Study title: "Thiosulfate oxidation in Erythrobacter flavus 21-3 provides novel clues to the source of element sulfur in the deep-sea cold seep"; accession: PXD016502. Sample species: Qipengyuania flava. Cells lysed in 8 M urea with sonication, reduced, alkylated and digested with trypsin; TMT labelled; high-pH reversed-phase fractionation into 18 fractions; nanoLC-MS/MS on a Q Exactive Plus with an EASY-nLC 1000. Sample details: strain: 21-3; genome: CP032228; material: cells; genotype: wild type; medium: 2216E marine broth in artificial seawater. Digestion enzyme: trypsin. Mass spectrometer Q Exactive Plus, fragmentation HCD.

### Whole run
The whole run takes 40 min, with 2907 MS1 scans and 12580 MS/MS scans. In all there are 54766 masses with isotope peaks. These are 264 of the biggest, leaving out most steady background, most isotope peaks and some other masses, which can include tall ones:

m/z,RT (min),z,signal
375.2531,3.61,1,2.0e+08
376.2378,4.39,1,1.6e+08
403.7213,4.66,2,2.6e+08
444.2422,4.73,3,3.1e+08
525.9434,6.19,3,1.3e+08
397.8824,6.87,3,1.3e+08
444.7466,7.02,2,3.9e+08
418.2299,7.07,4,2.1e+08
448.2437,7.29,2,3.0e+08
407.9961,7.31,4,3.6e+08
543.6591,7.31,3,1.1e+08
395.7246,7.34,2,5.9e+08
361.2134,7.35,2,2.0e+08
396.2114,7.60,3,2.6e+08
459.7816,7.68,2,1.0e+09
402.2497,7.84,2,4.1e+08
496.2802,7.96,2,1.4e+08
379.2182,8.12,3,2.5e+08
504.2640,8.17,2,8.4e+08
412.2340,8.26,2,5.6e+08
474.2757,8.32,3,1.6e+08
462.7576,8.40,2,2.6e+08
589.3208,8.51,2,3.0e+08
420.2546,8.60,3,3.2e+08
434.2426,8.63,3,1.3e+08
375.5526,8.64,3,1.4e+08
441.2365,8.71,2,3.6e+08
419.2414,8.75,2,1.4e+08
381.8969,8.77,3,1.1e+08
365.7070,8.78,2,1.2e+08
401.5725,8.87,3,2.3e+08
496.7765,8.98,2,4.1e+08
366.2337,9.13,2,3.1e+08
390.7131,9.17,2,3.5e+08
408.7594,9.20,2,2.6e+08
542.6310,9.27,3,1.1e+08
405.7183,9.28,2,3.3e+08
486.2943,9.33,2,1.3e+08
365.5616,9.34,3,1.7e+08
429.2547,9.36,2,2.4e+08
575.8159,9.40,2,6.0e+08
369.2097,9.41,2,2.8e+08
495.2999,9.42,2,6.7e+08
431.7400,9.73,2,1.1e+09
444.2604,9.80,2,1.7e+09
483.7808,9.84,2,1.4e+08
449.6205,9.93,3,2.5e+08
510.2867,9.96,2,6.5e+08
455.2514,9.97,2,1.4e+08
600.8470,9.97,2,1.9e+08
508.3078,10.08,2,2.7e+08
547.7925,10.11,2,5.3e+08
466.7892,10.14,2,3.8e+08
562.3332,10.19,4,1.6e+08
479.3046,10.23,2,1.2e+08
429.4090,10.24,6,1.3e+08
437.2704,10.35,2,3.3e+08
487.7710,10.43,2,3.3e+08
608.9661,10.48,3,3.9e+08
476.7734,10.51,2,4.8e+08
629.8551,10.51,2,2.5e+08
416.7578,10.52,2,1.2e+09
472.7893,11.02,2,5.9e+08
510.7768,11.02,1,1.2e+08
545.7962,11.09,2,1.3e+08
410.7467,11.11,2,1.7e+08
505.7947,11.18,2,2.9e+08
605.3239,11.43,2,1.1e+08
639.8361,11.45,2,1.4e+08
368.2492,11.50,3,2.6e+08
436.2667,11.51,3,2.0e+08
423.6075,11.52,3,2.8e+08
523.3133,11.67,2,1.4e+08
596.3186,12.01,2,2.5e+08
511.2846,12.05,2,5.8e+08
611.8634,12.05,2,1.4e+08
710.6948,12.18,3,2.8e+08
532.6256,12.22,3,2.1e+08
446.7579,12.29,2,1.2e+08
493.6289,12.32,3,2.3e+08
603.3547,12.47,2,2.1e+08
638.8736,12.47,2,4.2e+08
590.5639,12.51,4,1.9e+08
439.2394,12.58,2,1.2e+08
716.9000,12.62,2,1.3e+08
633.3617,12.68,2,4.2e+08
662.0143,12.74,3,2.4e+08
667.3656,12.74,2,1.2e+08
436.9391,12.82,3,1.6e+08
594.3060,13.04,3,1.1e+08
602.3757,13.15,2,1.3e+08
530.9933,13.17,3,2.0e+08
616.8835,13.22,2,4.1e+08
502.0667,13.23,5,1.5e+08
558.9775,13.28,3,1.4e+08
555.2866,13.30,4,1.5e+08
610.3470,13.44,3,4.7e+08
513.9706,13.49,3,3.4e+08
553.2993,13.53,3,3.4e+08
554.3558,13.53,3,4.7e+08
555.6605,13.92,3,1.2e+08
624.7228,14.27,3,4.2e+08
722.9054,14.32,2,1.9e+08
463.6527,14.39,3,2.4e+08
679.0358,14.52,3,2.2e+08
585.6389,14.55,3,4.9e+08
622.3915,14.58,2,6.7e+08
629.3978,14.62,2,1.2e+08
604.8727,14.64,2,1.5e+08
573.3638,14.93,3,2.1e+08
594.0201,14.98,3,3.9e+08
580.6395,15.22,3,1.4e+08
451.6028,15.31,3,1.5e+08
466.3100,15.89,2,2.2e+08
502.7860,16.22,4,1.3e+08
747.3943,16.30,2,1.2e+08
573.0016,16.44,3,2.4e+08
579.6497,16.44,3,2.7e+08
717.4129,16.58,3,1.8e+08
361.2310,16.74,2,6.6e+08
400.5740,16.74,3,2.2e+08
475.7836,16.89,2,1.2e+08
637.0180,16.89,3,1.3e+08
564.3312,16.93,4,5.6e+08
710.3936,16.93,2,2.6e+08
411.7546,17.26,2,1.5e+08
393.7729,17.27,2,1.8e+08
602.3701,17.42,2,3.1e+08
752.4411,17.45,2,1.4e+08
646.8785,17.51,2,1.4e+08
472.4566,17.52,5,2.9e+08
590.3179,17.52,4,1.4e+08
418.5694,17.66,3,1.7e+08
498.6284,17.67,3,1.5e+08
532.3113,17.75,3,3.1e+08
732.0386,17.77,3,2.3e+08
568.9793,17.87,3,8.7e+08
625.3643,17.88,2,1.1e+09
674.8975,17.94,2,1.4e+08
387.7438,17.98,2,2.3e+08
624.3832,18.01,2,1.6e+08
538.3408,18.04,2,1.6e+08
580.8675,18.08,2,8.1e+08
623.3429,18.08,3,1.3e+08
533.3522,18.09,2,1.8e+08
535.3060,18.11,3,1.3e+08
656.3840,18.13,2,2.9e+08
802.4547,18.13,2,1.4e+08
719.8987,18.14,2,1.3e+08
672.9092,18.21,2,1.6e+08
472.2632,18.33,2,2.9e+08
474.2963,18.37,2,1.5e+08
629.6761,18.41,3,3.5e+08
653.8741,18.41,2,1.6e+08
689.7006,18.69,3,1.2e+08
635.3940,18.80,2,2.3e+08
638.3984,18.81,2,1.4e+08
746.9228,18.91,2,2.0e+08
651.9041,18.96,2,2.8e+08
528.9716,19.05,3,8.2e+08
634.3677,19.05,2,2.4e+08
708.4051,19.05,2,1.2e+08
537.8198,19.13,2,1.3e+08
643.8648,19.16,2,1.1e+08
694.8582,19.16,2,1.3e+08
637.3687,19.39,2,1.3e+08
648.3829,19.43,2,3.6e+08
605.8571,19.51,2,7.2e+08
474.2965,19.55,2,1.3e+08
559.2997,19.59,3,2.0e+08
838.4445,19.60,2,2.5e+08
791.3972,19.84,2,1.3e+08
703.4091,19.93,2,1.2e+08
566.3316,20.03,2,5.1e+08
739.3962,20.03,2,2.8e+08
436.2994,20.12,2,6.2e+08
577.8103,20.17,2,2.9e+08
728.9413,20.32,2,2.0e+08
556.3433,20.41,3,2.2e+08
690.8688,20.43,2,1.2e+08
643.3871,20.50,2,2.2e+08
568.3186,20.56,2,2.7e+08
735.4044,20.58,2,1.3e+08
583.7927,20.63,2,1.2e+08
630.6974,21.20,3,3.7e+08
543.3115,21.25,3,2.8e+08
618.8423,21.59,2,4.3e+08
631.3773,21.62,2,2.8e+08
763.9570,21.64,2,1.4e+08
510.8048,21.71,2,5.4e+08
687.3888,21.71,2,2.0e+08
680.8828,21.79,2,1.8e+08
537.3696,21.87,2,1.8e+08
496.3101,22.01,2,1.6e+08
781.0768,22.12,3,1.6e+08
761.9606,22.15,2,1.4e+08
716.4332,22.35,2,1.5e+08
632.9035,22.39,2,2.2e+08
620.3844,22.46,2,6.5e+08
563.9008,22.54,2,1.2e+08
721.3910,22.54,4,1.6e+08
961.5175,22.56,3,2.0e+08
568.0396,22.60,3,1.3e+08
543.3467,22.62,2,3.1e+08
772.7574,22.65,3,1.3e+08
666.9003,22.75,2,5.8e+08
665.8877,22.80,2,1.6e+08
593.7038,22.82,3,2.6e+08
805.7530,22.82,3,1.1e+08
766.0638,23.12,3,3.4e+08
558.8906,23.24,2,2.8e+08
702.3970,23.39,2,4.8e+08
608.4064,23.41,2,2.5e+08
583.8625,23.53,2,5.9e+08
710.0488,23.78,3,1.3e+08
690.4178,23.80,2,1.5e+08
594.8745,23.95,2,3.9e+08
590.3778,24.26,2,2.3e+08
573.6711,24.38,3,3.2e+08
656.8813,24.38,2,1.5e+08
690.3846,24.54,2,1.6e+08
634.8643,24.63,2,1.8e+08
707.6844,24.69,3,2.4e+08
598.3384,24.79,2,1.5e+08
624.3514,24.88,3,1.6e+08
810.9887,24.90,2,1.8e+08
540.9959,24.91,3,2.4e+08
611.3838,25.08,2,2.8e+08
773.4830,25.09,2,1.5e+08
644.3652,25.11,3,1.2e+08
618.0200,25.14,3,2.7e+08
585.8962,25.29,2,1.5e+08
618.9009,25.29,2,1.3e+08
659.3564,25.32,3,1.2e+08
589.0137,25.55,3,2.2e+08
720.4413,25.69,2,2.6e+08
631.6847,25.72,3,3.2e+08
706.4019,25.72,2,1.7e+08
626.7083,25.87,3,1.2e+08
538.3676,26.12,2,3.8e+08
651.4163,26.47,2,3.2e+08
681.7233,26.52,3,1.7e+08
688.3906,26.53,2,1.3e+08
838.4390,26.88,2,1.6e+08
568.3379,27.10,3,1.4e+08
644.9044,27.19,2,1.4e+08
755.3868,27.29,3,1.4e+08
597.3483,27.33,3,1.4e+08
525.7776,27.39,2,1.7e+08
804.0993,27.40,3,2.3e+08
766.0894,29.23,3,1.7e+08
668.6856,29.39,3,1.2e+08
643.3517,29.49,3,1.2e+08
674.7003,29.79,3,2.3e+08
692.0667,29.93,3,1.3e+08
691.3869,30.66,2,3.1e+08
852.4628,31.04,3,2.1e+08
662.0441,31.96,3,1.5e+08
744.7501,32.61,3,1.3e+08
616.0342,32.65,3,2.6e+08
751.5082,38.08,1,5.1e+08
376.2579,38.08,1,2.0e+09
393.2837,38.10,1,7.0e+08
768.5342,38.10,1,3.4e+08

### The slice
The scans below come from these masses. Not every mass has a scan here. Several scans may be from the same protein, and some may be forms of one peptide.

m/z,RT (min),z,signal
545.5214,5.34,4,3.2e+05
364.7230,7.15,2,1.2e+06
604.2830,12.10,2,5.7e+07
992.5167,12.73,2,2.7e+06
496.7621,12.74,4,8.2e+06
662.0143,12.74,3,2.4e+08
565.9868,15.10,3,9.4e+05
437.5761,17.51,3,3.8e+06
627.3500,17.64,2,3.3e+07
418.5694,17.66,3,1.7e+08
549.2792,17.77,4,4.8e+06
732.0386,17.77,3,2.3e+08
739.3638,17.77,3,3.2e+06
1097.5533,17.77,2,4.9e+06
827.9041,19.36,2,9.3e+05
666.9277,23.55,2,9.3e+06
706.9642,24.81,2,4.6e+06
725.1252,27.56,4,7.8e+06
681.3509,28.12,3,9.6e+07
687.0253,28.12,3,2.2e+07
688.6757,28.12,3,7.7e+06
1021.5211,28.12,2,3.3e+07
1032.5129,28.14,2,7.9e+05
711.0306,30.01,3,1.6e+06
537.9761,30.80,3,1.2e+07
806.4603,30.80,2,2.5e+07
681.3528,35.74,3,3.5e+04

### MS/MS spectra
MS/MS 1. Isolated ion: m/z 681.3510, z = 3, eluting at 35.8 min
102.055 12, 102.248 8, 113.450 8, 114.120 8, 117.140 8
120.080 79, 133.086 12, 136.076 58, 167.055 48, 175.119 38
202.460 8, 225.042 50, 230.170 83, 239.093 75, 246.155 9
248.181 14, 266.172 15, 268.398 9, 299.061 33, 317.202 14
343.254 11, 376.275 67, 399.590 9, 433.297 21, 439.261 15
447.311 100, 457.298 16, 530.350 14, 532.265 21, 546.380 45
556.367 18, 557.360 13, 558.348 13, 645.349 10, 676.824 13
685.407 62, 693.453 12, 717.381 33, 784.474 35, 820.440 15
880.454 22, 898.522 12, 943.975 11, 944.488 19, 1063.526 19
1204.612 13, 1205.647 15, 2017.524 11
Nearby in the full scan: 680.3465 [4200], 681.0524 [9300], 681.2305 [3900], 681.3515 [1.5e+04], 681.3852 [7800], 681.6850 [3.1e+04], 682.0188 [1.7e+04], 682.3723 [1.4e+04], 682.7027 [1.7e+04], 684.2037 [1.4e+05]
Candidate: (+229.16)-LNTFDNEVYGLTAEAR
Assignment confidence: 0.99
Ion assignments:
230.170  whole tag
120.080  imm F
136.076  imm Y
175.119  y1
717.381  y7
880.454  y8
1063.526  b7
457.298  b2
820.440  b5
530.350  a3
558.348  b3
102.055  imm E
343.254  b1
246.155  y2

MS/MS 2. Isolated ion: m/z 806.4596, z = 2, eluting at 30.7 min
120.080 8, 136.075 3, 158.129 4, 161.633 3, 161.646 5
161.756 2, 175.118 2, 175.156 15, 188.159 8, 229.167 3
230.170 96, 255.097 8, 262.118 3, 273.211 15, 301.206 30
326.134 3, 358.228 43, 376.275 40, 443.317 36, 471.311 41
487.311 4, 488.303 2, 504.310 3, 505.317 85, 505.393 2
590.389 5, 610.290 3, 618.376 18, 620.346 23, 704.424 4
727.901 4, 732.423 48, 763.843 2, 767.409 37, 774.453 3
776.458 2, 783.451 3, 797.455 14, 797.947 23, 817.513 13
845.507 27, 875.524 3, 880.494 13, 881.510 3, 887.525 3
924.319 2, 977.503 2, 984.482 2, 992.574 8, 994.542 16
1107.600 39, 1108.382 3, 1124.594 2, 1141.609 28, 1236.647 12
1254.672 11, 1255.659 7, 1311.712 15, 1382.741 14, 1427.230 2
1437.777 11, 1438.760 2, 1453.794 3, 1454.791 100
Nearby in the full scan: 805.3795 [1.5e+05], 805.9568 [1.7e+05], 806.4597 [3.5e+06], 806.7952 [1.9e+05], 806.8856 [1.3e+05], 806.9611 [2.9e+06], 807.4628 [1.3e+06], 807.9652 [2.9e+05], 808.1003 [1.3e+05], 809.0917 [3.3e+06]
Candidate: (+229.16)-AGIFNIFDEK(+229.16)
Assignment confidence: 0.99
Ion assignments:
230.170  whole tag
505.317  y2
732.423  b5
358.228  b2
471.311  b3
376.275  y1
1107.600  b8
767.409  y4
443.317  a3
301.206  b1
1141.609  y7
845.507  b6
620.346  y3
797.947  prec-17^2
618.376  b4
994.542  y6
1311.712  y9
273.211  a1
797.455  prec-18^2
817.513  a6
880.494  y5
1236.647  b9
992.574  b7
120.080  imm F
590.389  a4
704.424  a5
487.311  y2-18
262.118  internal-FN
977.503  y6-17

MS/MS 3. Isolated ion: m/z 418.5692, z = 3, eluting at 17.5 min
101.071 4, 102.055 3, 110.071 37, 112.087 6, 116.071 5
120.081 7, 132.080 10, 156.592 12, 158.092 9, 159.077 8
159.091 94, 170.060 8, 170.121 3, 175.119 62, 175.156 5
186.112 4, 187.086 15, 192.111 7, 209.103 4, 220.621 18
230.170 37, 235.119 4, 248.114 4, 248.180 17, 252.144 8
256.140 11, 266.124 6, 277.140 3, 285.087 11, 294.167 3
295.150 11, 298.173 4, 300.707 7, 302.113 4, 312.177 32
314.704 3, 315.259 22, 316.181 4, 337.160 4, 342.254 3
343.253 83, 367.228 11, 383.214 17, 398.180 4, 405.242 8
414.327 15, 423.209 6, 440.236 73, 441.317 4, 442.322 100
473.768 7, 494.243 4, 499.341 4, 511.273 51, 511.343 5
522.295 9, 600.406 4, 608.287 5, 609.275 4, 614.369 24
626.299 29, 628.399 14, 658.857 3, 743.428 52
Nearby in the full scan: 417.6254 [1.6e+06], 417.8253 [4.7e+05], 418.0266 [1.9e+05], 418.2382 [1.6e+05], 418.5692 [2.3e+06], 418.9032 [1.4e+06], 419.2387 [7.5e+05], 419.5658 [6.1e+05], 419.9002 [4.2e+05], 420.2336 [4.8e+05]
Candidate: (+229.16)-LVWDAGAHR
Assignment confidence: 0.99
Ion assignments:
442.322  b2
159.091  imm W
343.253  b1
440.236  y4
175.119  y1
743.428  b4
511.273  y5
110.071  imm H
230.170  whole tag
312.177  y2
626.299  y6
315.259  a1
220.621  y4^2
383.214  y3
414.327  a2
628.399  b3
156.592  y2^2
256.140  y5^2
295.150  y2-17
158.092  y1-17
192.111  y3^2
423.209  y4-17
266.124  internal-GAH
112.087  imm R-17
608.287  y6-18
302.113  internal-WD
494.243  y5-17
337.160  internal-AGAH
209.103  internal-AH
600.406  a3
398.180  y7-17^2
609.275  y6-17
294.167  y2-18

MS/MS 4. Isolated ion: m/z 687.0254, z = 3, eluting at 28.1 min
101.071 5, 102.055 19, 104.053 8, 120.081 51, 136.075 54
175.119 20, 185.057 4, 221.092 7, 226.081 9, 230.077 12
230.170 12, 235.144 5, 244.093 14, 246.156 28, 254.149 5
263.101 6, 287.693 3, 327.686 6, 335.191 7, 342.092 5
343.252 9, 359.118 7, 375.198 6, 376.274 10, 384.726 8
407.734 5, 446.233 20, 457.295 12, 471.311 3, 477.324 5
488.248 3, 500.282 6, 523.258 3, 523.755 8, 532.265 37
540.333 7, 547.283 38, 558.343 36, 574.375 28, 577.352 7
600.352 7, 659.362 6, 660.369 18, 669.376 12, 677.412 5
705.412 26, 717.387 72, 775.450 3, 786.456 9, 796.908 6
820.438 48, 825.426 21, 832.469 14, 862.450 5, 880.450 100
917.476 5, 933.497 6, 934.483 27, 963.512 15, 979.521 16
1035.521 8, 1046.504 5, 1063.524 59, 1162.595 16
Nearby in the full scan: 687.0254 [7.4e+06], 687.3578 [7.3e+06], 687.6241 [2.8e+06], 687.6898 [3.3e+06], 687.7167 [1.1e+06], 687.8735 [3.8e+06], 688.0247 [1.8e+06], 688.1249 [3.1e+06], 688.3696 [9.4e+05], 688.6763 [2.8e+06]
Candidate: (+229.16)-LNTFENEVYGLTAEAR selected as M+3
Assignment confidence: 0.98
Ion assignments:
880.450  y8
717.387  y7
136.075  imm Y
120.081  imm F
547.283  y5
558.343  b3
246.156  y2
705.412  b4
446.233  y4
175.119  y1
102.055  imm E
660.369  y6
979.521  y9
244.093  internal-EN
230.170  whole tag
457.295  b2
226.081  internal-EN-18
343.252  b1
221.092  internal-YG
540.333  b3-18
375.198  y3
677.412  a4

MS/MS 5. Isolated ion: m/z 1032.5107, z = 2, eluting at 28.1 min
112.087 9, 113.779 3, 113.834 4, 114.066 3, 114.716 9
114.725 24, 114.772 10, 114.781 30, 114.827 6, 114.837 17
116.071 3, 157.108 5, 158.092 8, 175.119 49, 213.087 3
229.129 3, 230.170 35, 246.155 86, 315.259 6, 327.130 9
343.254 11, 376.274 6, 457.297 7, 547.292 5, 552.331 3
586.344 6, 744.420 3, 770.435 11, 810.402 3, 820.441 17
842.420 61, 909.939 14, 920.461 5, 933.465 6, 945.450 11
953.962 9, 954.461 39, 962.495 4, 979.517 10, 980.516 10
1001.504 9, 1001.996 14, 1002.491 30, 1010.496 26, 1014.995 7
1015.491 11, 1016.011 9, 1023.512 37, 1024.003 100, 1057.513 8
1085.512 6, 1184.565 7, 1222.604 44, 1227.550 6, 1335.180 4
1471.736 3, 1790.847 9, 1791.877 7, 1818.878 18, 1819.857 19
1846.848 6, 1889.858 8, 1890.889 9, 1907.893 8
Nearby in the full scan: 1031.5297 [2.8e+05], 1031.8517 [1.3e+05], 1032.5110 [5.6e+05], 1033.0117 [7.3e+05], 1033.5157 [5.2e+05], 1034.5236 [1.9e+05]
Against scan 1, the neutral mass is about 21.98 Da heavier. Shared peaks include that scan's b1, b2, y1 and y2. Moved by the same mass: that scan's b5 to 842.420, b7 to 1085.512.
Candidate: (+229.16)-LNTFDNEVYGLTAEAR with a sodium ion in place of a proton (+21.982 Da); the site is not settled
Assignment confidence: 0.90
Ion assignments:
1024.003  prec-17^2
246.155  y2
842.420  b5
175.119  y1
1222.604  y11
1023.512  prec-18^2
230.170  whole tag
1818.878  b14
343.254  b1
980.516  y9 iso1
979.517  y9
112.087  imm R-17
158.092  y1-17
1057.513  a7
1184.565  b8
457.297  b2
315.259  a1
1085.512  b7
157.108  y1-18
962.495  y9-17
229.129  y2-17

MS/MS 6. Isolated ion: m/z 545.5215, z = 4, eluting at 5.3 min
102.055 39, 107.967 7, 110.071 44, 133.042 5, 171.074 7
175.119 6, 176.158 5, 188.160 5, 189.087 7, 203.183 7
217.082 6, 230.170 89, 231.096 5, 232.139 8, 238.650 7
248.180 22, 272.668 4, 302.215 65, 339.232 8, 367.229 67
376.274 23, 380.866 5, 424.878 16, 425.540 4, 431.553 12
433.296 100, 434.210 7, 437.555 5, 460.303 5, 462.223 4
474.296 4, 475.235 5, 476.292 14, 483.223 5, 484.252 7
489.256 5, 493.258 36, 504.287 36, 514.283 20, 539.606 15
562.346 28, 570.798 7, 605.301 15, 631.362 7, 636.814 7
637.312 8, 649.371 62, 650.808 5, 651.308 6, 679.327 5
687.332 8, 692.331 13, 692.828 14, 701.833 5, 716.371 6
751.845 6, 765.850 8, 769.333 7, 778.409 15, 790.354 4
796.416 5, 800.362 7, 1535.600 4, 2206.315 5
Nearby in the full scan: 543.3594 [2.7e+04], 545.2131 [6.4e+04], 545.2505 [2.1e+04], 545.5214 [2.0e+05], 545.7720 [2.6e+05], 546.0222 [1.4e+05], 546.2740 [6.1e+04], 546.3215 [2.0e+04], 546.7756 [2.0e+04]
Candidate: (+229.16)-HHPDRNPGC(+57.02)TESEGK(+229.16)
Assignment confidence: 0.99
Ion assignments:
433.296  y2
230.170  whole tag
367.229  b1
649.371  y4
110.071  imm H
102.055  imm E
504.287  b2
562.346  y3
376.274  y1
778.409  y5
692.828  b10-17^2
476.292  a2
692.331  b10-18^2
765.850  b11^2
339.232  a1
189.087  internal-ES-28
800.362  b12-18^2
570.798  b8^2
631.362  y4-18
434.210  b9^3
651.308  b9^2 iso1
217.082  internal-ES
716.371  b4
650.808  b9^2
380.866  b8^3
133.042  imm C(cam)
231.096  internal-TE
272.668  y3-18^2

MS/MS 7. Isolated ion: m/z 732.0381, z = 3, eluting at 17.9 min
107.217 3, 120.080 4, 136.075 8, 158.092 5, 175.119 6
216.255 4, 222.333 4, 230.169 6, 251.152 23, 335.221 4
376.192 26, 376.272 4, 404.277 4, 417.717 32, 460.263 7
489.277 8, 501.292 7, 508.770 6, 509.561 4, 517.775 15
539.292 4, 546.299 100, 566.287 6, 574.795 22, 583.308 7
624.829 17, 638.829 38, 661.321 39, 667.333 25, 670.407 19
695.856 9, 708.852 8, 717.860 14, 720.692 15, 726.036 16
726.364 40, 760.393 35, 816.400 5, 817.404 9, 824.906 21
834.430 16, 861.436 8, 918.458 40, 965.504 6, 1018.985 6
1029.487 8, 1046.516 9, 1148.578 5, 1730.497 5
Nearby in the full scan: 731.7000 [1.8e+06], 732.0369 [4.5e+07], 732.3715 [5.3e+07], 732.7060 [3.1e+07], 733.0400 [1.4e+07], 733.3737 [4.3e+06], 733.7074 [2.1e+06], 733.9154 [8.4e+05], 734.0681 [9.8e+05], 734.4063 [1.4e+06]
Candidate: (+229.16)-RDFGELSNQGTVDGLGSGR
Assignment confidence: 0.99
Ion assignments:
546.299  y6
918.458  y10
726.364  prec-17^3
661.321  y7
638.829  b9^2
760.393  y8
417.717  b5^2
376.192  y4
667.333  b10^2
251.152  b2^2
574.795  b8^2
824.906  b13^2
834.430  b5
726.036  prec-18^3
517.775  b7^2
717.860  b11^2
1046.516  y11
817.404  b5-17
861.436  y9
489.277  y5
1029.487  y11-17
708.852  b11-18^2
501.292  b2
175.119  y1
230.169  whole tag
508.770  b7-18^2
566.287  b8-17^2
1148.578  b8
158.092  y1-17
816.400  b13-17^2
120.080  imm F

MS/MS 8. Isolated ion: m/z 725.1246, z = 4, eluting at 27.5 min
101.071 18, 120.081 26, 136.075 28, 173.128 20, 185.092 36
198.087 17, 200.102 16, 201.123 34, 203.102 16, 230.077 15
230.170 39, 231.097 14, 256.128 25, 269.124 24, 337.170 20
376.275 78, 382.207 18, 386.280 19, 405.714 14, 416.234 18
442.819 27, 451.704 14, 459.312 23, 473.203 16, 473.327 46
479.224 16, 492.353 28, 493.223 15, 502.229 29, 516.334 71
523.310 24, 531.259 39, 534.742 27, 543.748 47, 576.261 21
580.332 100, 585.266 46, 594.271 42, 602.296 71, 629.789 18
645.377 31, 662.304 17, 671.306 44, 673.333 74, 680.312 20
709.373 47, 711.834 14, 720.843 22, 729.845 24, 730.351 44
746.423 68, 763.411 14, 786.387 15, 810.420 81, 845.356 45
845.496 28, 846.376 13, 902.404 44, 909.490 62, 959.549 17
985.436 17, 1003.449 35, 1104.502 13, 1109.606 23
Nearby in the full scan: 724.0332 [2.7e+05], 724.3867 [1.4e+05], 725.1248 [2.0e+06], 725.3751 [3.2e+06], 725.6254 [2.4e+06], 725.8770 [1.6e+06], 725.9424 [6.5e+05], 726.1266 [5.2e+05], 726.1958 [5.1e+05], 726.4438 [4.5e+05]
Candidate: not identified

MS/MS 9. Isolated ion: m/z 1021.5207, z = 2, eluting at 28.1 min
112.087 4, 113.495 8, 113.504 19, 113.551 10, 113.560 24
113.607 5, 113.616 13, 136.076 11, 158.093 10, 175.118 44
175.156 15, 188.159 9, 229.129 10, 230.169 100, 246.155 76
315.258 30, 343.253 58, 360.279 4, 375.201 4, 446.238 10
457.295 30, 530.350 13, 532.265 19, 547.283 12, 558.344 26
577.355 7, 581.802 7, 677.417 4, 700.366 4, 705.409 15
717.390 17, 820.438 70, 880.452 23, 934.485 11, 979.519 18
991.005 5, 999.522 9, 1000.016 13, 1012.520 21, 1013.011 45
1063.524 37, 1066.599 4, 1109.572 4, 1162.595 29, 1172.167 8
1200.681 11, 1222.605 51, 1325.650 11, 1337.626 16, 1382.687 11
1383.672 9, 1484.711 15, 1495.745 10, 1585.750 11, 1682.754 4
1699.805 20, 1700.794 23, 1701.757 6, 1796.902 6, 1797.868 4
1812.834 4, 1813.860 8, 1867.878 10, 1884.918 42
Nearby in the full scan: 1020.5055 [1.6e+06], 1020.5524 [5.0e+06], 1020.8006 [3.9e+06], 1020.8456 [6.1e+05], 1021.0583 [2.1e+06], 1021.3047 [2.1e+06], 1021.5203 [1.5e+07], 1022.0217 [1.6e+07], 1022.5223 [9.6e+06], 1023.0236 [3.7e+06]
The same neutral mass as scan 1, in a different charge state, but 8 min earlier. Recurring here: scan 1's b2, b3, b5, b7, y1, y2, y7 and y8.
Candidate: (+229.16)-LNTFDNEVYGLTAEAR
Assignment confidence: 0.99
Ion assignments:
230.169  whole tag
246.155  y2
820.438  b5
343.253  b1
1222.605  y11
1013.011  prec-17^2
175.118  y1
1063.524  b7
457.295  b2
315.258  a1
1162.595  b8
558.344  b3
880.452  y8
1012.520  prec-18^2
1699.805  y15
979.519  y9
717.390  y7
1337.626  y12
705.409  b4
1484.711  y13
530.350  a3
547.283  y5
1382.687  b10
1325.650  b9
934.485  b6
1585.750  y14
136.076  imm Y
158.093  y1-17
446.238  y4
1495.745  b11
229.129  y2-17
1796.902  b14
112.087  imm R-17
1682.754  y15-17
677.417  a4
375.201  y3
700.366  y7-17

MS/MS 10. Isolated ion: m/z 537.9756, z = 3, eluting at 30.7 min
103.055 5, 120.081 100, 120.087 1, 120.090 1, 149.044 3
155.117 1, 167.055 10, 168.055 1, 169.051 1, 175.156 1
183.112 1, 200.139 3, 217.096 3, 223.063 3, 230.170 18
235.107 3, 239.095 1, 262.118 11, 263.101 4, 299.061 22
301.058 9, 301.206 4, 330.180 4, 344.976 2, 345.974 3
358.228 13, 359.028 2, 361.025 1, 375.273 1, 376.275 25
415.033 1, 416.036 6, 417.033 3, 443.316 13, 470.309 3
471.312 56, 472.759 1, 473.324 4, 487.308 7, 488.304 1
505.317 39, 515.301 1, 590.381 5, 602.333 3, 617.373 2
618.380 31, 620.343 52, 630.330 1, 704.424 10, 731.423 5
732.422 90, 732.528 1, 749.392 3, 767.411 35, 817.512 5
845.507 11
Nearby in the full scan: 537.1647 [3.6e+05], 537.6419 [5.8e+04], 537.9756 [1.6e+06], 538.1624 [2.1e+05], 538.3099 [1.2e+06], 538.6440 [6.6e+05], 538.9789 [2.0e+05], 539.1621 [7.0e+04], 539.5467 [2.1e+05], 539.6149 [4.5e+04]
Same neutral mass as scan 2, in a different charge state and at about the same time. Shared peaks include scan 2's b3, b4, b5, b6, y1, y2, y3 and y4.
Candidate: (+229.16)-AGIFNIFDEK(+229.16)
Assignment confidence: 0.99
Ion assignments:
120.081  imm F
732.422  b5
471.312  b3
620.343  y3
505.317  y2
767.411  y4
618.380  b4
376.275  y1
230.170  whole tag
358.228  b2
443.316  a3
262.118  internal-FN
845.507  b6
704.424  a5
487.308  y2-18
817.512  a6
590.381  a4
301.206  b1
263.101  internal-FD
602.333  y3-18
235.107  internal-FD-28

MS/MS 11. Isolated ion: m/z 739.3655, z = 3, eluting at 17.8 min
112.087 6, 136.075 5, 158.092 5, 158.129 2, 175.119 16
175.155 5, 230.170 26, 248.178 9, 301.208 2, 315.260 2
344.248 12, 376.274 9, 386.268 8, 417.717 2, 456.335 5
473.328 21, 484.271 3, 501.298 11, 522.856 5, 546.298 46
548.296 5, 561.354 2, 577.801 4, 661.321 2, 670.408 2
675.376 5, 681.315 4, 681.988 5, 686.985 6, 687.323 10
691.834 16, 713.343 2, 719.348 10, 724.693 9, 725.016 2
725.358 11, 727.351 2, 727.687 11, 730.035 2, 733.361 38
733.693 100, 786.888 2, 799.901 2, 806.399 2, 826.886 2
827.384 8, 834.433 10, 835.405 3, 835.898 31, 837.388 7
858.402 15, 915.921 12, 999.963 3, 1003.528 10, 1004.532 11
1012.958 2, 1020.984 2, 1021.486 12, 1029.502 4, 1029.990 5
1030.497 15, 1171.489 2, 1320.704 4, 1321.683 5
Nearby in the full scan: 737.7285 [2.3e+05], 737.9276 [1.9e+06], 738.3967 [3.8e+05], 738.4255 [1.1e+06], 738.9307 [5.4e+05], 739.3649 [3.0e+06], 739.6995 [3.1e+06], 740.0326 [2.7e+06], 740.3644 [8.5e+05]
Candidate: (+229.16)-RDFGELSNQGTVDGLGSGR + a sodium ion in place of a proton (+21.982 Da) (site open)
Assignment confidence: 0.30
Ion assignments:
733.693  prec-17^3
546.298  y6
733.361  prec-18^3
835.898  b13^2
230.170  whole tag
691.834  y14^2
175.119  y1
858.402  y17^2
1021.486  b18^2
915.921  y18^2
501.298  b2
834.433  b5
386.268  b1
827.384  b13-17^2
112.087  imm R-17
158.092  y1-17
484.271  b2-17
417.717  b5^2
826.886  b13-18^2

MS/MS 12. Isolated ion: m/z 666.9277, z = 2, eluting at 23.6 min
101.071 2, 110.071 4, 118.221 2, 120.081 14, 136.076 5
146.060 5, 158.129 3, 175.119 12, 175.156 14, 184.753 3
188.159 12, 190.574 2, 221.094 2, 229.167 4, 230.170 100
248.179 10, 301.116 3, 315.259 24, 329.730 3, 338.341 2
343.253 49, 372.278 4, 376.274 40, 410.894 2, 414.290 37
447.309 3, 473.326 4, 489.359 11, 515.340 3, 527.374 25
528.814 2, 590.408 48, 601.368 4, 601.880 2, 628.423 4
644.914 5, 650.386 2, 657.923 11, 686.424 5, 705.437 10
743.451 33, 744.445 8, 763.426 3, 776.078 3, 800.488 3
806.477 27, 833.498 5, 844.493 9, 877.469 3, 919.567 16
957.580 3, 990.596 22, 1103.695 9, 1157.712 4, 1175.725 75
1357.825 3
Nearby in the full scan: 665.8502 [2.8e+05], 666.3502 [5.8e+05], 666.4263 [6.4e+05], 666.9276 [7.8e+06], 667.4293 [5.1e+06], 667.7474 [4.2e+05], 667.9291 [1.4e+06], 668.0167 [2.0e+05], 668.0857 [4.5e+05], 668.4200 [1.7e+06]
Candidate: (+229.16)-LALTDTLK(+229.16)
Assignment confidence: 0.99
Ion assignments:
230.170  whole tag
343.253  b1
590.408  y3
376.274  y1
414.290  b2
743.451  b5
806.477  y5
527.374  b3
315.259  a1
990.596  y7
919.567  y6
489.359  y2
657.923  prec-18^2
705.437  y4
844.493  b6
628.423  b4
957.580  b7

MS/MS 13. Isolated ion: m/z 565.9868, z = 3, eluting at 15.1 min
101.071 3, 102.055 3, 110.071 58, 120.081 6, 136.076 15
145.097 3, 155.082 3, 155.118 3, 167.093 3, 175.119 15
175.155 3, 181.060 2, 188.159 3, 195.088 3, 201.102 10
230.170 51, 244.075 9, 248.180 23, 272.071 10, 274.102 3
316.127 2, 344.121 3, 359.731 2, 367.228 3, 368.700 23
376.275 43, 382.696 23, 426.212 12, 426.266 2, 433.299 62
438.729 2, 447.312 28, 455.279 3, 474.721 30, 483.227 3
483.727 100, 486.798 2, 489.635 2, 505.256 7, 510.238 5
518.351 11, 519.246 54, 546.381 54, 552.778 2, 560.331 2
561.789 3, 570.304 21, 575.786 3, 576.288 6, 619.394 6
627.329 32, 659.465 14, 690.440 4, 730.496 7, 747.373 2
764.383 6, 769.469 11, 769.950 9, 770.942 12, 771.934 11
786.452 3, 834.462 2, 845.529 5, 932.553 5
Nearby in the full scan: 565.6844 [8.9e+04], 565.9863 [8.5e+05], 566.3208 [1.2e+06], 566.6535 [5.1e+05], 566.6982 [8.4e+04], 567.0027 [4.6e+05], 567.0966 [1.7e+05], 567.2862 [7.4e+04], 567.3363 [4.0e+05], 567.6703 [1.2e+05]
Candidate: (+229.16)-PQDGHSDALLGK(+229.16)
Assignment confidence: 0.99
Ion assignments:
483.727  b7^2
433.299  y2
110.071  imm H
546.381  y3
519.246  b8^2
230.170  whole tag
376.275  y1
627.329  b4
474.721  b7-18^2
382.696  b5^2
570.304  b3
659.465  y4
426.212  b6^2
730.496  y5
764.383  b5
932.553  y7
510.238  b8-18^2
845.529  y6
575.786  b9^2
101.071  imm Q
167.093  internal-GH-28
274.102  internal-SDA
455.279  b2
195.088  internal-GH

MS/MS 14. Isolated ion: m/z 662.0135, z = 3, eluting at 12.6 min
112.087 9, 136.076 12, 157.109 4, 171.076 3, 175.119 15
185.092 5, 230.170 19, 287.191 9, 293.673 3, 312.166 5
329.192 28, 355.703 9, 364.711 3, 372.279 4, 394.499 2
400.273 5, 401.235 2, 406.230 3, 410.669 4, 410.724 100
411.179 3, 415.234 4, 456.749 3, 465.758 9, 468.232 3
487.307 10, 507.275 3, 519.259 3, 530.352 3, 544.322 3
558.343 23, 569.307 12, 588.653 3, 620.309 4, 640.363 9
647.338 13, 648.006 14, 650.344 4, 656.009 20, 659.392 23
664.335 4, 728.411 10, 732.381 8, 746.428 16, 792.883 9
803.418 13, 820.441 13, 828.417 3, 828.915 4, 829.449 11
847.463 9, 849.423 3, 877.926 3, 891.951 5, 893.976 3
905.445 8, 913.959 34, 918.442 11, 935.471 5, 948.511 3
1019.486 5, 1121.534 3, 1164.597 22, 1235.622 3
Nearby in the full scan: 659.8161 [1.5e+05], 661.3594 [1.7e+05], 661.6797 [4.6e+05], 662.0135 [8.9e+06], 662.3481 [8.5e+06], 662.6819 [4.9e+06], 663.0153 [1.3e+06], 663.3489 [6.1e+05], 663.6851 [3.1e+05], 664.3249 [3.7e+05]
Candidate: (+229.16)-GLSATSTTTDAYTRPGR
Assignment confidence: 0.99
Ion assignments:
410.724  y7^2
329.192  y3
558.343  b4
659.392  b5
1164.597  b10
656.009  prec-18^3
230.170  whole tag
746.428  b6
175.119  y1
803.418  y7-17
820.441  y7
136.076  imm Y
569.307  y5-17
918.442  y8-17
829.449  b7-18
487.307  b3
728.411  b6-18
847.463  b7
792.883  y15^2
112.087  imm R-17
287.191  b1
905.445  b16^2
732.381  y6-17
400.273  b2
1019.486  y9-17
935.471  y8
312.166  y3-17
372.279  a2
828.915  b14^2 iso1
157.109  y1-18
849.423  y16^2
948.511  b8
1235.622  b11
828.417  b14^2
293.673  y5^2
468.232  y8^2

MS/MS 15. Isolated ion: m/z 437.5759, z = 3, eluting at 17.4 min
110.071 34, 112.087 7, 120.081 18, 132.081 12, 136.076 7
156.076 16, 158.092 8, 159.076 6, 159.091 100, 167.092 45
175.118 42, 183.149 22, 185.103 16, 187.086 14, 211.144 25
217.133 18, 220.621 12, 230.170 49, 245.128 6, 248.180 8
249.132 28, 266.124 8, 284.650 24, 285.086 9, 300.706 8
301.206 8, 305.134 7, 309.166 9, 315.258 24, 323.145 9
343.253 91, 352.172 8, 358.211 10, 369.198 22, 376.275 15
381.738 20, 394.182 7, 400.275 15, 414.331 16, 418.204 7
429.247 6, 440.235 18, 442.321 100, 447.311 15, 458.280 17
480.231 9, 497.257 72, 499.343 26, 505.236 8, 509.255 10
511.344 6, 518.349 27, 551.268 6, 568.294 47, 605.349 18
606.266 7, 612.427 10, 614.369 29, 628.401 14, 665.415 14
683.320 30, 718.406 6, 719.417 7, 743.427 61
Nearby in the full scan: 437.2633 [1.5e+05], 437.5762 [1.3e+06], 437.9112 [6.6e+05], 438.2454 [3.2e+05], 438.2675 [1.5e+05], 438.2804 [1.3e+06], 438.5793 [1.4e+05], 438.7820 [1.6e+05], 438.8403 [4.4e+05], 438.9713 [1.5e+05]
Compared with scan 3, this peptide measures about 57.02 Da heavier. Shared peaks include scan 3's b1, b2, b3, b4 and y1. Shifted by that mass, divided by the ion's charge: scan 3's y2 to 369.198, y2^2 to 185.103, y3 to 440.235, y3^2 to 220.621, y4 to 497.257.
Candidate: (+229.16)-LVWDAGAH(+57.02)R
Assignment confidence: 0.90
Ion assignments:
442.321  b2
159.091  imm W
343.253  b1
497.257  y4
743.427  b4
230.170  whole tag
568.294  y5
175.118  y1
110.071  imm H
683.320  y6
249.132  y4^2
315.258  a1
284.650  y5^2
369.198  y2
440.235  y3
414.331  a2
185.103  y2^2
628.401  b3
220.621  y3^2
323.145  internal-GAH(+57.02)
480.231  y4-17
266.124  internal-AH(+57.02)
158.092  y1-17
352.172  y2-17
394.182  internal-AGAH(+57.02)
112.087  imm R-17
551.268  y5-17

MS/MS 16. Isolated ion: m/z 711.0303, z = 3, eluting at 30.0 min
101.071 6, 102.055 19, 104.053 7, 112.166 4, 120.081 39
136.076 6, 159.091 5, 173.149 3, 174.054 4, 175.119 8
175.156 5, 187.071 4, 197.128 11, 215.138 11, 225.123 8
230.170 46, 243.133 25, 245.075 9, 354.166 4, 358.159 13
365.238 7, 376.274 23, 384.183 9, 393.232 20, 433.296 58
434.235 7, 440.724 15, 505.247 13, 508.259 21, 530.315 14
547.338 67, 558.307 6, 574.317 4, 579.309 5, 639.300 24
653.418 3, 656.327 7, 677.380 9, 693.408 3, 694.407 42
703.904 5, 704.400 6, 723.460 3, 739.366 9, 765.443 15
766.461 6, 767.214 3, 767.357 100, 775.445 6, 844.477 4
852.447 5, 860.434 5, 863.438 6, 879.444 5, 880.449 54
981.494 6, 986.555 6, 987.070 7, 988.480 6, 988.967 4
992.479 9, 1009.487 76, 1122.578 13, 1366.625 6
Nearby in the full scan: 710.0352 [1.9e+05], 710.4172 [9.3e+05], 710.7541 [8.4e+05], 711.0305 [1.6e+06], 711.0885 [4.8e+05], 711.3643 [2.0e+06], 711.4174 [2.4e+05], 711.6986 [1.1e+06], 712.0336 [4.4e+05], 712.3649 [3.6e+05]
Candidate: (+229.16)-YDMQIELEDAFNGK(+229.16)
Assignment confidence: 0.99
Ion assignments:
767.357  b4
1009.487  b6
547.338  y3
433.296  y2
880.449  b5
230.170  whole tag
694.407  y4
120.081  imm F
243.133  internal-IE
639.300  b3
376.274  y1
508.259  b2
393.232  b1
102.055  imm E
765.443  y5
530.315  y3-17
358.159  internal-LED
1122.578  b7
215.138  internal-IE-28
677.380  y4-17
739.366  a4
245.075  internal-ED
225.123  internal-IE-18
104.053  imm M
365.238  a1
101.071  imm Q
1366.625  b9
863.438  y6-17
136.076  imm Y
981.494  a6
852.447  a5
187.071  internal-DA

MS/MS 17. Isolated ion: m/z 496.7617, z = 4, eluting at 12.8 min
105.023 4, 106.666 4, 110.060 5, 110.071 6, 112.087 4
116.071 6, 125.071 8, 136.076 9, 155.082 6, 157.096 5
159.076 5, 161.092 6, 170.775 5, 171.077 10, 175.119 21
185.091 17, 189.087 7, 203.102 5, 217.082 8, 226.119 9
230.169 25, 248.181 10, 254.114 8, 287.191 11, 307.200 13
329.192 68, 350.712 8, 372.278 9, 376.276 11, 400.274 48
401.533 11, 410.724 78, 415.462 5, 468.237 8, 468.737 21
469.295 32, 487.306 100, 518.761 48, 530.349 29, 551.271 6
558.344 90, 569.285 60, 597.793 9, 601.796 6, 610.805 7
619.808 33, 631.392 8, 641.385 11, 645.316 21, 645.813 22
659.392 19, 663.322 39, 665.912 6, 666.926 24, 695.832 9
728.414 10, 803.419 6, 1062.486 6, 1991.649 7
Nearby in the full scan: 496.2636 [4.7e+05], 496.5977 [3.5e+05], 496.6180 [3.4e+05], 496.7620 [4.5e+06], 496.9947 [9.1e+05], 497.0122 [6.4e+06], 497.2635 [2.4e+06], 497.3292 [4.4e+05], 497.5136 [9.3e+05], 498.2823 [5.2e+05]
The same neutral mass as scan 14, in a different charge state and at about the same time. The peaks in common include that scan's b2, b3, b4, b5, y1, y3, y7^2 and y8^2.
Candidate: (+229.16)-GLSATSTTTDAYTRPGR
Assignment confidence: 0.99
Ion assignments:
487.306  b3
558.344  b4
410.724  y7^2
329.192  y3
569.285  y10^2
518.761  y9^2
400.274  b2
663.322  y12^2
619.808  y11^2
469.295  b3-18
530.349  a4
230.169  whole tag
175.119  y1
659.392  b5
185.091  internal-TT-18
287.191  b1
641.385  b5-18
728.414  b6-18
171.077  internal-TS-18
372.278  a2
136.076  imm Y
631.392  a5
468.237  y8^2
217.082  internal-TD
610.805  y11-18^2
189.087  internal-TS
161.092  internal-TS-28
155.082  internal-PG
803.419  y7-17
159.076  internal-SA
203.102  internal-TT
112.087  imm R-17

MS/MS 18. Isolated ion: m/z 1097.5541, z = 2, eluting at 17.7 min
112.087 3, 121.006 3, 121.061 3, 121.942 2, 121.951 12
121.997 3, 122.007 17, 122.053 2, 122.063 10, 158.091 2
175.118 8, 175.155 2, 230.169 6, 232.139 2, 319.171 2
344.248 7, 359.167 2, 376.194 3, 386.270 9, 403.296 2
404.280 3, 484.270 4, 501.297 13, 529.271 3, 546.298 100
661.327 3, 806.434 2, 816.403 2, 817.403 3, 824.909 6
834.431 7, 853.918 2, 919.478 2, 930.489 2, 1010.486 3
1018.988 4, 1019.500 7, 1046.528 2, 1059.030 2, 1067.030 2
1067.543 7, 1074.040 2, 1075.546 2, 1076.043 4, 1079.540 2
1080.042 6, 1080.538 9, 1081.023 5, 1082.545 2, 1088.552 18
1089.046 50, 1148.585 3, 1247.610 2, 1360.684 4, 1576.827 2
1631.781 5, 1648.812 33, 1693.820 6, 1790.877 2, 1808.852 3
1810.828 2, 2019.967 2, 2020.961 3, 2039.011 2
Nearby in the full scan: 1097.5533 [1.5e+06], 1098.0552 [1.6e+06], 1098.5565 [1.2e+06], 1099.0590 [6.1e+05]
The same neutral mass as scan 7, at another charge and at about the same time. The peaks in common include that scan's b5, b8, b13^2, y1, y4, y6, y7 and y11.
Candidate: (+229.16)-RDFGELSNQGTVDGLGSGR
Assignment confidence: 0.99
Ion assignments:
546.298  y6
1089.046  prec-17^2
1648.812  b13
1088.552  prec-18^2
501.297  b2
386.270  b1
175.118  y1
834.431  b5
230.169  whole tag
1693.820  y17
824.909  b13^2
1631.781  b13-17
484.270  b2-17
1360.684  y14
817.403  b5-17
1010.486  b18^2
2020.961  b18 iso1
376.194  y4
529.271  y6-17
1808.852  y18
1148.585  b8
112.087  imm R-17
661.327  y7
359.167  y4-17
158.091  y1-17
2019.967  b18
232.139  y2
319.171  y3
1247.610  y13
1046.528  y11
816.403  b13-17^2
806.434  a5
930.489  b6-17

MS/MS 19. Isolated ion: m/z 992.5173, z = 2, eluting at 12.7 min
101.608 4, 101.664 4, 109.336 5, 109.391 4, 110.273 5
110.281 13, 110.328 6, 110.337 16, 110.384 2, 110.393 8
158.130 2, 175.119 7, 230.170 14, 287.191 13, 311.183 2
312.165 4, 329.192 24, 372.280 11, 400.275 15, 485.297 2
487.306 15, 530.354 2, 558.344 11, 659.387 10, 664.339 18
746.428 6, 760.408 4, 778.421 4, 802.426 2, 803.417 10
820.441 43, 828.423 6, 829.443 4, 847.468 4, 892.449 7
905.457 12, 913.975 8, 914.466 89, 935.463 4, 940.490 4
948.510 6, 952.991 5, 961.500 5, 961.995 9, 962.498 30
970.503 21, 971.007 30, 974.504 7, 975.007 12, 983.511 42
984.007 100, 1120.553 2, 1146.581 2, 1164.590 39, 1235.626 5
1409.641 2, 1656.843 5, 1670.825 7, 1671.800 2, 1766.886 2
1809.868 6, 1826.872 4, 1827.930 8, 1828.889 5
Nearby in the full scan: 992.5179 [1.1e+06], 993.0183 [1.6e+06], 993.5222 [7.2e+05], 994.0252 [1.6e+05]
The same neutral mass as scan 14, at another charge and at about the same time. The peaks in common include scan 14's b10, b11, b14^2, b16^2, y1, y3, y7 and y8.
Candidate: (+229.16)-GLSATSTTTDAYTRPGR
Assignment confidence: 0.99
Ion assignments:
984.007  prec-17^2
820.441  y7
983.511  prec-18^2
1164.590  b10
329.192  y3
487.306  b3
400.275  b2
230.170  whole tag
287.191  b1
905.457  b16^2
372.280  a2
558.344  b4
803.417  y7-17
659.387  b5
175.119  y1
746.428  b6
828.423  b14^2
948.510  b8
1235.626  b11
935.463  y8
312.165  y3-17
847.468  b7
1146.581  b10-18
802.426  y7-18
311.183  y3-18
485.297  y4

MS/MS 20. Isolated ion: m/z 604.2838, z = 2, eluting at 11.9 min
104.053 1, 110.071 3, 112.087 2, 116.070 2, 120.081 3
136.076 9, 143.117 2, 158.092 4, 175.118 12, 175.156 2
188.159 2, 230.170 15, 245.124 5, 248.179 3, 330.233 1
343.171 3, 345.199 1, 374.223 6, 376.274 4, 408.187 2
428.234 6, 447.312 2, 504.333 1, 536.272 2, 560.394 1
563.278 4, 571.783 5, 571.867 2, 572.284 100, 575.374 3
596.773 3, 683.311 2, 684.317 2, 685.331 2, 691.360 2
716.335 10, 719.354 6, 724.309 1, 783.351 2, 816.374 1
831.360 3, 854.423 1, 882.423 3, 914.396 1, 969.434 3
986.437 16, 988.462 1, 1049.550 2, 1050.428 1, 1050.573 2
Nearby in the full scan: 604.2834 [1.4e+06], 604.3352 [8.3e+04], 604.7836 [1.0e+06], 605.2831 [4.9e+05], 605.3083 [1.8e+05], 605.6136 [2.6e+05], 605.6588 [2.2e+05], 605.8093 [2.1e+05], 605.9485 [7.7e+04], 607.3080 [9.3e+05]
Candidate: (+229.16)-M(+15.99)DSGFYSR
Assignment confidence: 0.99
Ion assignments:
572.284  y4
230.170  whole tag
175.118  y1
716.335  y6
136.076  imm Y
719.354  b5-64
428.234  b2-64
245.124  y2-17
158.092  y1-17
831.360  y7
882.423  b6-64
120.081  imm F
112.087  imm R-17
408.187  y3-17
783.351  b5
104.053  imm M

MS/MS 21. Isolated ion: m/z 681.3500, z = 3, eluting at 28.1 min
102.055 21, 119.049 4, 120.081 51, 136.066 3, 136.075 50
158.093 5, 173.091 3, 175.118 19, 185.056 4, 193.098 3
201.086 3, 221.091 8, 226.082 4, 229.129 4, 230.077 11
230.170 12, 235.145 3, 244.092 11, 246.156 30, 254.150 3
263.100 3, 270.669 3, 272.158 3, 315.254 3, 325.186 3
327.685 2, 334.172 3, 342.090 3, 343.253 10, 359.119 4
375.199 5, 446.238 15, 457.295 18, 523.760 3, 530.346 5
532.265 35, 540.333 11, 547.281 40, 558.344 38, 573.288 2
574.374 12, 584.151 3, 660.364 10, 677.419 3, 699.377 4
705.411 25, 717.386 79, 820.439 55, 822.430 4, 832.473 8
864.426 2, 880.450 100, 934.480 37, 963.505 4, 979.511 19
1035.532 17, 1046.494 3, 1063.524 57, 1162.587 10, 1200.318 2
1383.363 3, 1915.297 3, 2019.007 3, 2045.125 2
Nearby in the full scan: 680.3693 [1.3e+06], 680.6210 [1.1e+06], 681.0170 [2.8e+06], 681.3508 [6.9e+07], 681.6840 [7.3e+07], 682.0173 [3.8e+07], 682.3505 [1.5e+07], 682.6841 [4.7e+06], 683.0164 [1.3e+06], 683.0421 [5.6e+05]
Same neutral mass as scan 9, at another charge and at about the same time. The peaks in common include scan 9's y1, y2, y3, y4, y5, y7, y8 and y9.
Candidate: (+229.16)-LNTFDNEVYGLTAEAR
Assignment confidence: 0.99
Ion assignments:
880.450  y8
717.386  y7
1063.524  b7
820.439  b5
120.081  imm F
136.075  imm Y
547.281  y5
558.344  b3
934.480  b6
246.156  y2
705.411  b4
102.055  imm E
979.511  y9
175.118  y1
457.295  b2
1035.532  a7
446.238  y4
230.170  whole tag
230.077  internal-DN
244.092  internal-NE
540.333  b3-18
660.364  y6
343.253  b1
1162.587  b8
221.091  internal-YG
158.093  y1-17
375.199  y3
530.346  a3
229.129  y2-17
699.377  y7-18
226.082  internal-NE-18
359.119  internal-DNE
173.091  internal-TA
263.100  internal-FD
677.419  a4
1046.494  b7-17
272.158  internal-GLT
193.098  internal-YG-28
201.086  internal-AE
334.172  internal-YGL
254.150  internal-GLT-18

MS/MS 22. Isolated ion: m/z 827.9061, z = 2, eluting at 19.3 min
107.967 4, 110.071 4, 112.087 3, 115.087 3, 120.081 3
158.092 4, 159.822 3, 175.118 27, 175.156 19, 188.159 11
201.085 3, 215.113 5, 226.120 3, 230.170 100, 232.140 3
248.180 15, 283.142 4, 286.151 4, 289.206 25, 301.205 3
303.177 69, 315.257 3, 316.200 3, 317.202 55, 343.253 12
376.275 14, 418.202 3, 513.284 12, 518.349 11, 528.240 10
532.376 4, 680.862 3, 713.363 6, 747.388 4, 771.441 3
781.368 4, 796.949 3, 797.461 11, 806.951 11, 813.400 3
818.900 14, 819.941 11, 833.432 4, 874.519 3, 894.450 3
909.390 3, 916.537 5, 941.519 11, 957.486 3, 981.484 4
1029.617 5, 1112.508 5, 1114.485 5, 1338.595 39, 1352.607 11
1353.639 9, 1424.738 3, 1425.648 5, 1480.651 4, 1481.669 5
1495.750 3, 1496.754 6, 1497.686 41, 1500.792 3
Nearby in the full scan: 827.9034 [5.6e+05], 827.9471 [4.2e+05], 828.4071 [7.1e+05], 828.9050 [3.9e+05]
Candidate: (+229.16)-SPQ(+0.98)GFSFGAQDAGR
Assignment confidence: 0.95
Ion assignments:
230.170  whole tag
303.177  y3
317.202  b1
1338.595  y13
175.118  y1
289.206  a1
818.900  prec-18^2
215.113  y2-17
1112.508  y11
286.151  y3-17
747.388  b5
158.092  y1-17
981.484  b7
418.202  y4
112.087  imm R-17
120.081  imm F
232.140  y2

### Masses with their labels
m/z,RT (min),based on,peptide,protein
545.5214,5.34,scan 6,(+229.16)-HHPDRNPGC(+57.02)TESEGK(+229.16),dnaJ
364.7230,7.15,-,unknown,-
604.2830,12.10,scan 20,(+229.16)-M(+15.99)DSGFYSR,TonB-dependent hemoglobin/transferrin/lactoferrin family receptor (A0A5P6NFB9)
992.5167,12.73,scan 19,(+229.16)-GLSATSTTTDAYTRPGR,TonB-dependent hemoglobin/transferrin/lactoferrin family receptor (A0A5P6NFB9)
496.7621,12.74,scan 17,(+229.16)-GLSATSTTTDAYTRPGR,TonB-dependent hemoglobin/transferrin/lactoferrin family receptor (A0A5P6NFB9)
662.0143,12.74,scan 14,(+229.16)-GLSATSTTTDAYTRPGR,TonB-dependent hemoglobin/transferrin/lactoferrin family receptor (A0A5P6NFB9)
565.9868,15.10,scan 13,(+229.16)-PQDGHSDALLGK(+229.16),TonB-dependent hemoglobin/transferrin/lactoferrin family receptor (A0A5P6NFB9)
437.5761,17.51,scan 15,(+229.16)-LVWDAGAH(+57.02)R,TonB-dependent hemoglobin/transferrin/lactoferrin family receptor (A0A5P6NFB9)
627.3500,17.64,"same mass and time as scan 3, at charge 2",(+229.16)-LVWDAGAHR,TonB-dependent hemoglobin/transferrin/lactoferrin family receptor (A0A5P6NFB9)
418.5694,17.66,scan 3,(+229.16)-LVWDAGAHR,TonB-dependent hemoglobin/transferrin/lactoferrin family receptor (A0A5P6NFB9)
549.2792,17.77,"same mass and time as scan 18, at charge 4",(+229.16)-RDFGELSNQGTVDGLGSGR,TonB-dependent hemoglobin/transferrin/lactoferrin family receptor (A0A5P6NFB9)
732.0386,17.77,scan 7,(+229.16)-RDFGELSNQGTVDGLGSGR,TonB-dependent hemoglobin/transferrin/lactoferrin family receptor (A0A5P6NFB9)
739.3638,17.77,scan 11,"(+229.16)-RDFGELSNQGTVDGLGSGR plus a sodium ion in place of a proton (+21.982 Da), site not determined (only a guess)","TonB-dependent hemoglobin/transferrin/lactoferrin family receptor (A0A5P6NFB9), if the peptide is right"
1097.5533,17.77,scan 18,(+229.16)-RDFGELSNQGTVDGLGSGR,TonB-dependent hemoglobin/transferrin/lactoferrin family receptor (A0A5P6NFB9)
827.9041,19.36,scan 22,(+229.16)-SPQ(+0.98)GFSFGAQDAGR,TonB-dependent hemoglobin/transferrin/lactoferrin family receptor (A0A5P6NFB9)
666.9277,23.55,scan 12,(+229.16)-LALTDTLK(+229.16),TonB-dependent hemoglobin/transferrin/lactoferrin family receptor (A0A5P6NFB9)
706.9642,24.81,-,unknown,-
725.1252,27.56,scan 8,unknown,-
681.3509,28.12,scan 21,(+229.16)-LNTFDNEVYGLTAEAR,TonB-dependent hemoglobin/transferrin/lactoferrin family receptor (A0A5P6NFB9)
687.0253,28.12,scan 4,(+229.16)-LNTFENEVYGLTAEAR selected as M+3,a variant or close relative of TonB-dependent hemoglobin/transferrin/lactoferrin family receptor (A0A5P6NFB9)
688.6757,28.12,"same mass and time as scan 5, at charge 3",(+229.16)-LNTFDNEVYGLTAEAR with a sodium ion in place of a proton (+21.982 Da) (unlocalised),TonB-dependent hemoglobin/transferrin/lactoferrin family receptor (A0A5P6NFB9)
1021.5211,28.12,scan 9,(+229.16)-LNTFDNEVYGLTAEAR,TonB-dependent hemoglobin/transferrin/lactoferrin family receptor (A0A5P6NFB9)
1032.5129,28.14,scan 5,(+229.16)-LNTFDNEVYGLTAEAR with a sodium ion in place of a proton (+21.982 Da); the site is not settled,TonB-dependent hemoglobin/transferrin/lactoferrin family receptor (A0A5P6NFB9)
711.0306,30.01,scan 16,(+229.16)-YDMQIELEDAFNGK(+229.16),dnaJ
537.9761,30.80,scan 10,(+229.16)-AGIFNIFDEK(+229.16),TonB-dependent hemoglobin/transferrin/lactoferrin family receptor (A0A5P6NFB9)
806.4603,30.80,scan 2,(+229.16)-AGIFNIFDEK(+229.16),TonB-dependent hemoglobin/transferrin/lactoferrin family receptor (A0A5P6NFB9)
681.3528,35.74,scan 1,(+229.16)-LNTFDNEVYGLTAEAR,TonB-dependent hemoglobin/transferrin/lactoferrin family receptor (A0A5P6NFB9)

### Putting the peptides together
- Scans 1, 2, 3, 4, 5, 7, 9, 10, 12, 13, 14, 15, 17, 18, 19, 20, 21 and 22: 10 peptides of TonB-dependent hemoglobin/transferrin/lactoferrin family receptor (D0Y83_06255, A0A5P6NFB9, Qipengyuania flava) or of its close relatives. Scan 11 may belong here too.
- Scans 6 and 16: 2 peptides of Chaperone protein DnaJ (dnaJ, A0A5P6NES2, Qipengyuania flava). These scans cover residues 34-48 and 122-135 of its 373 residues.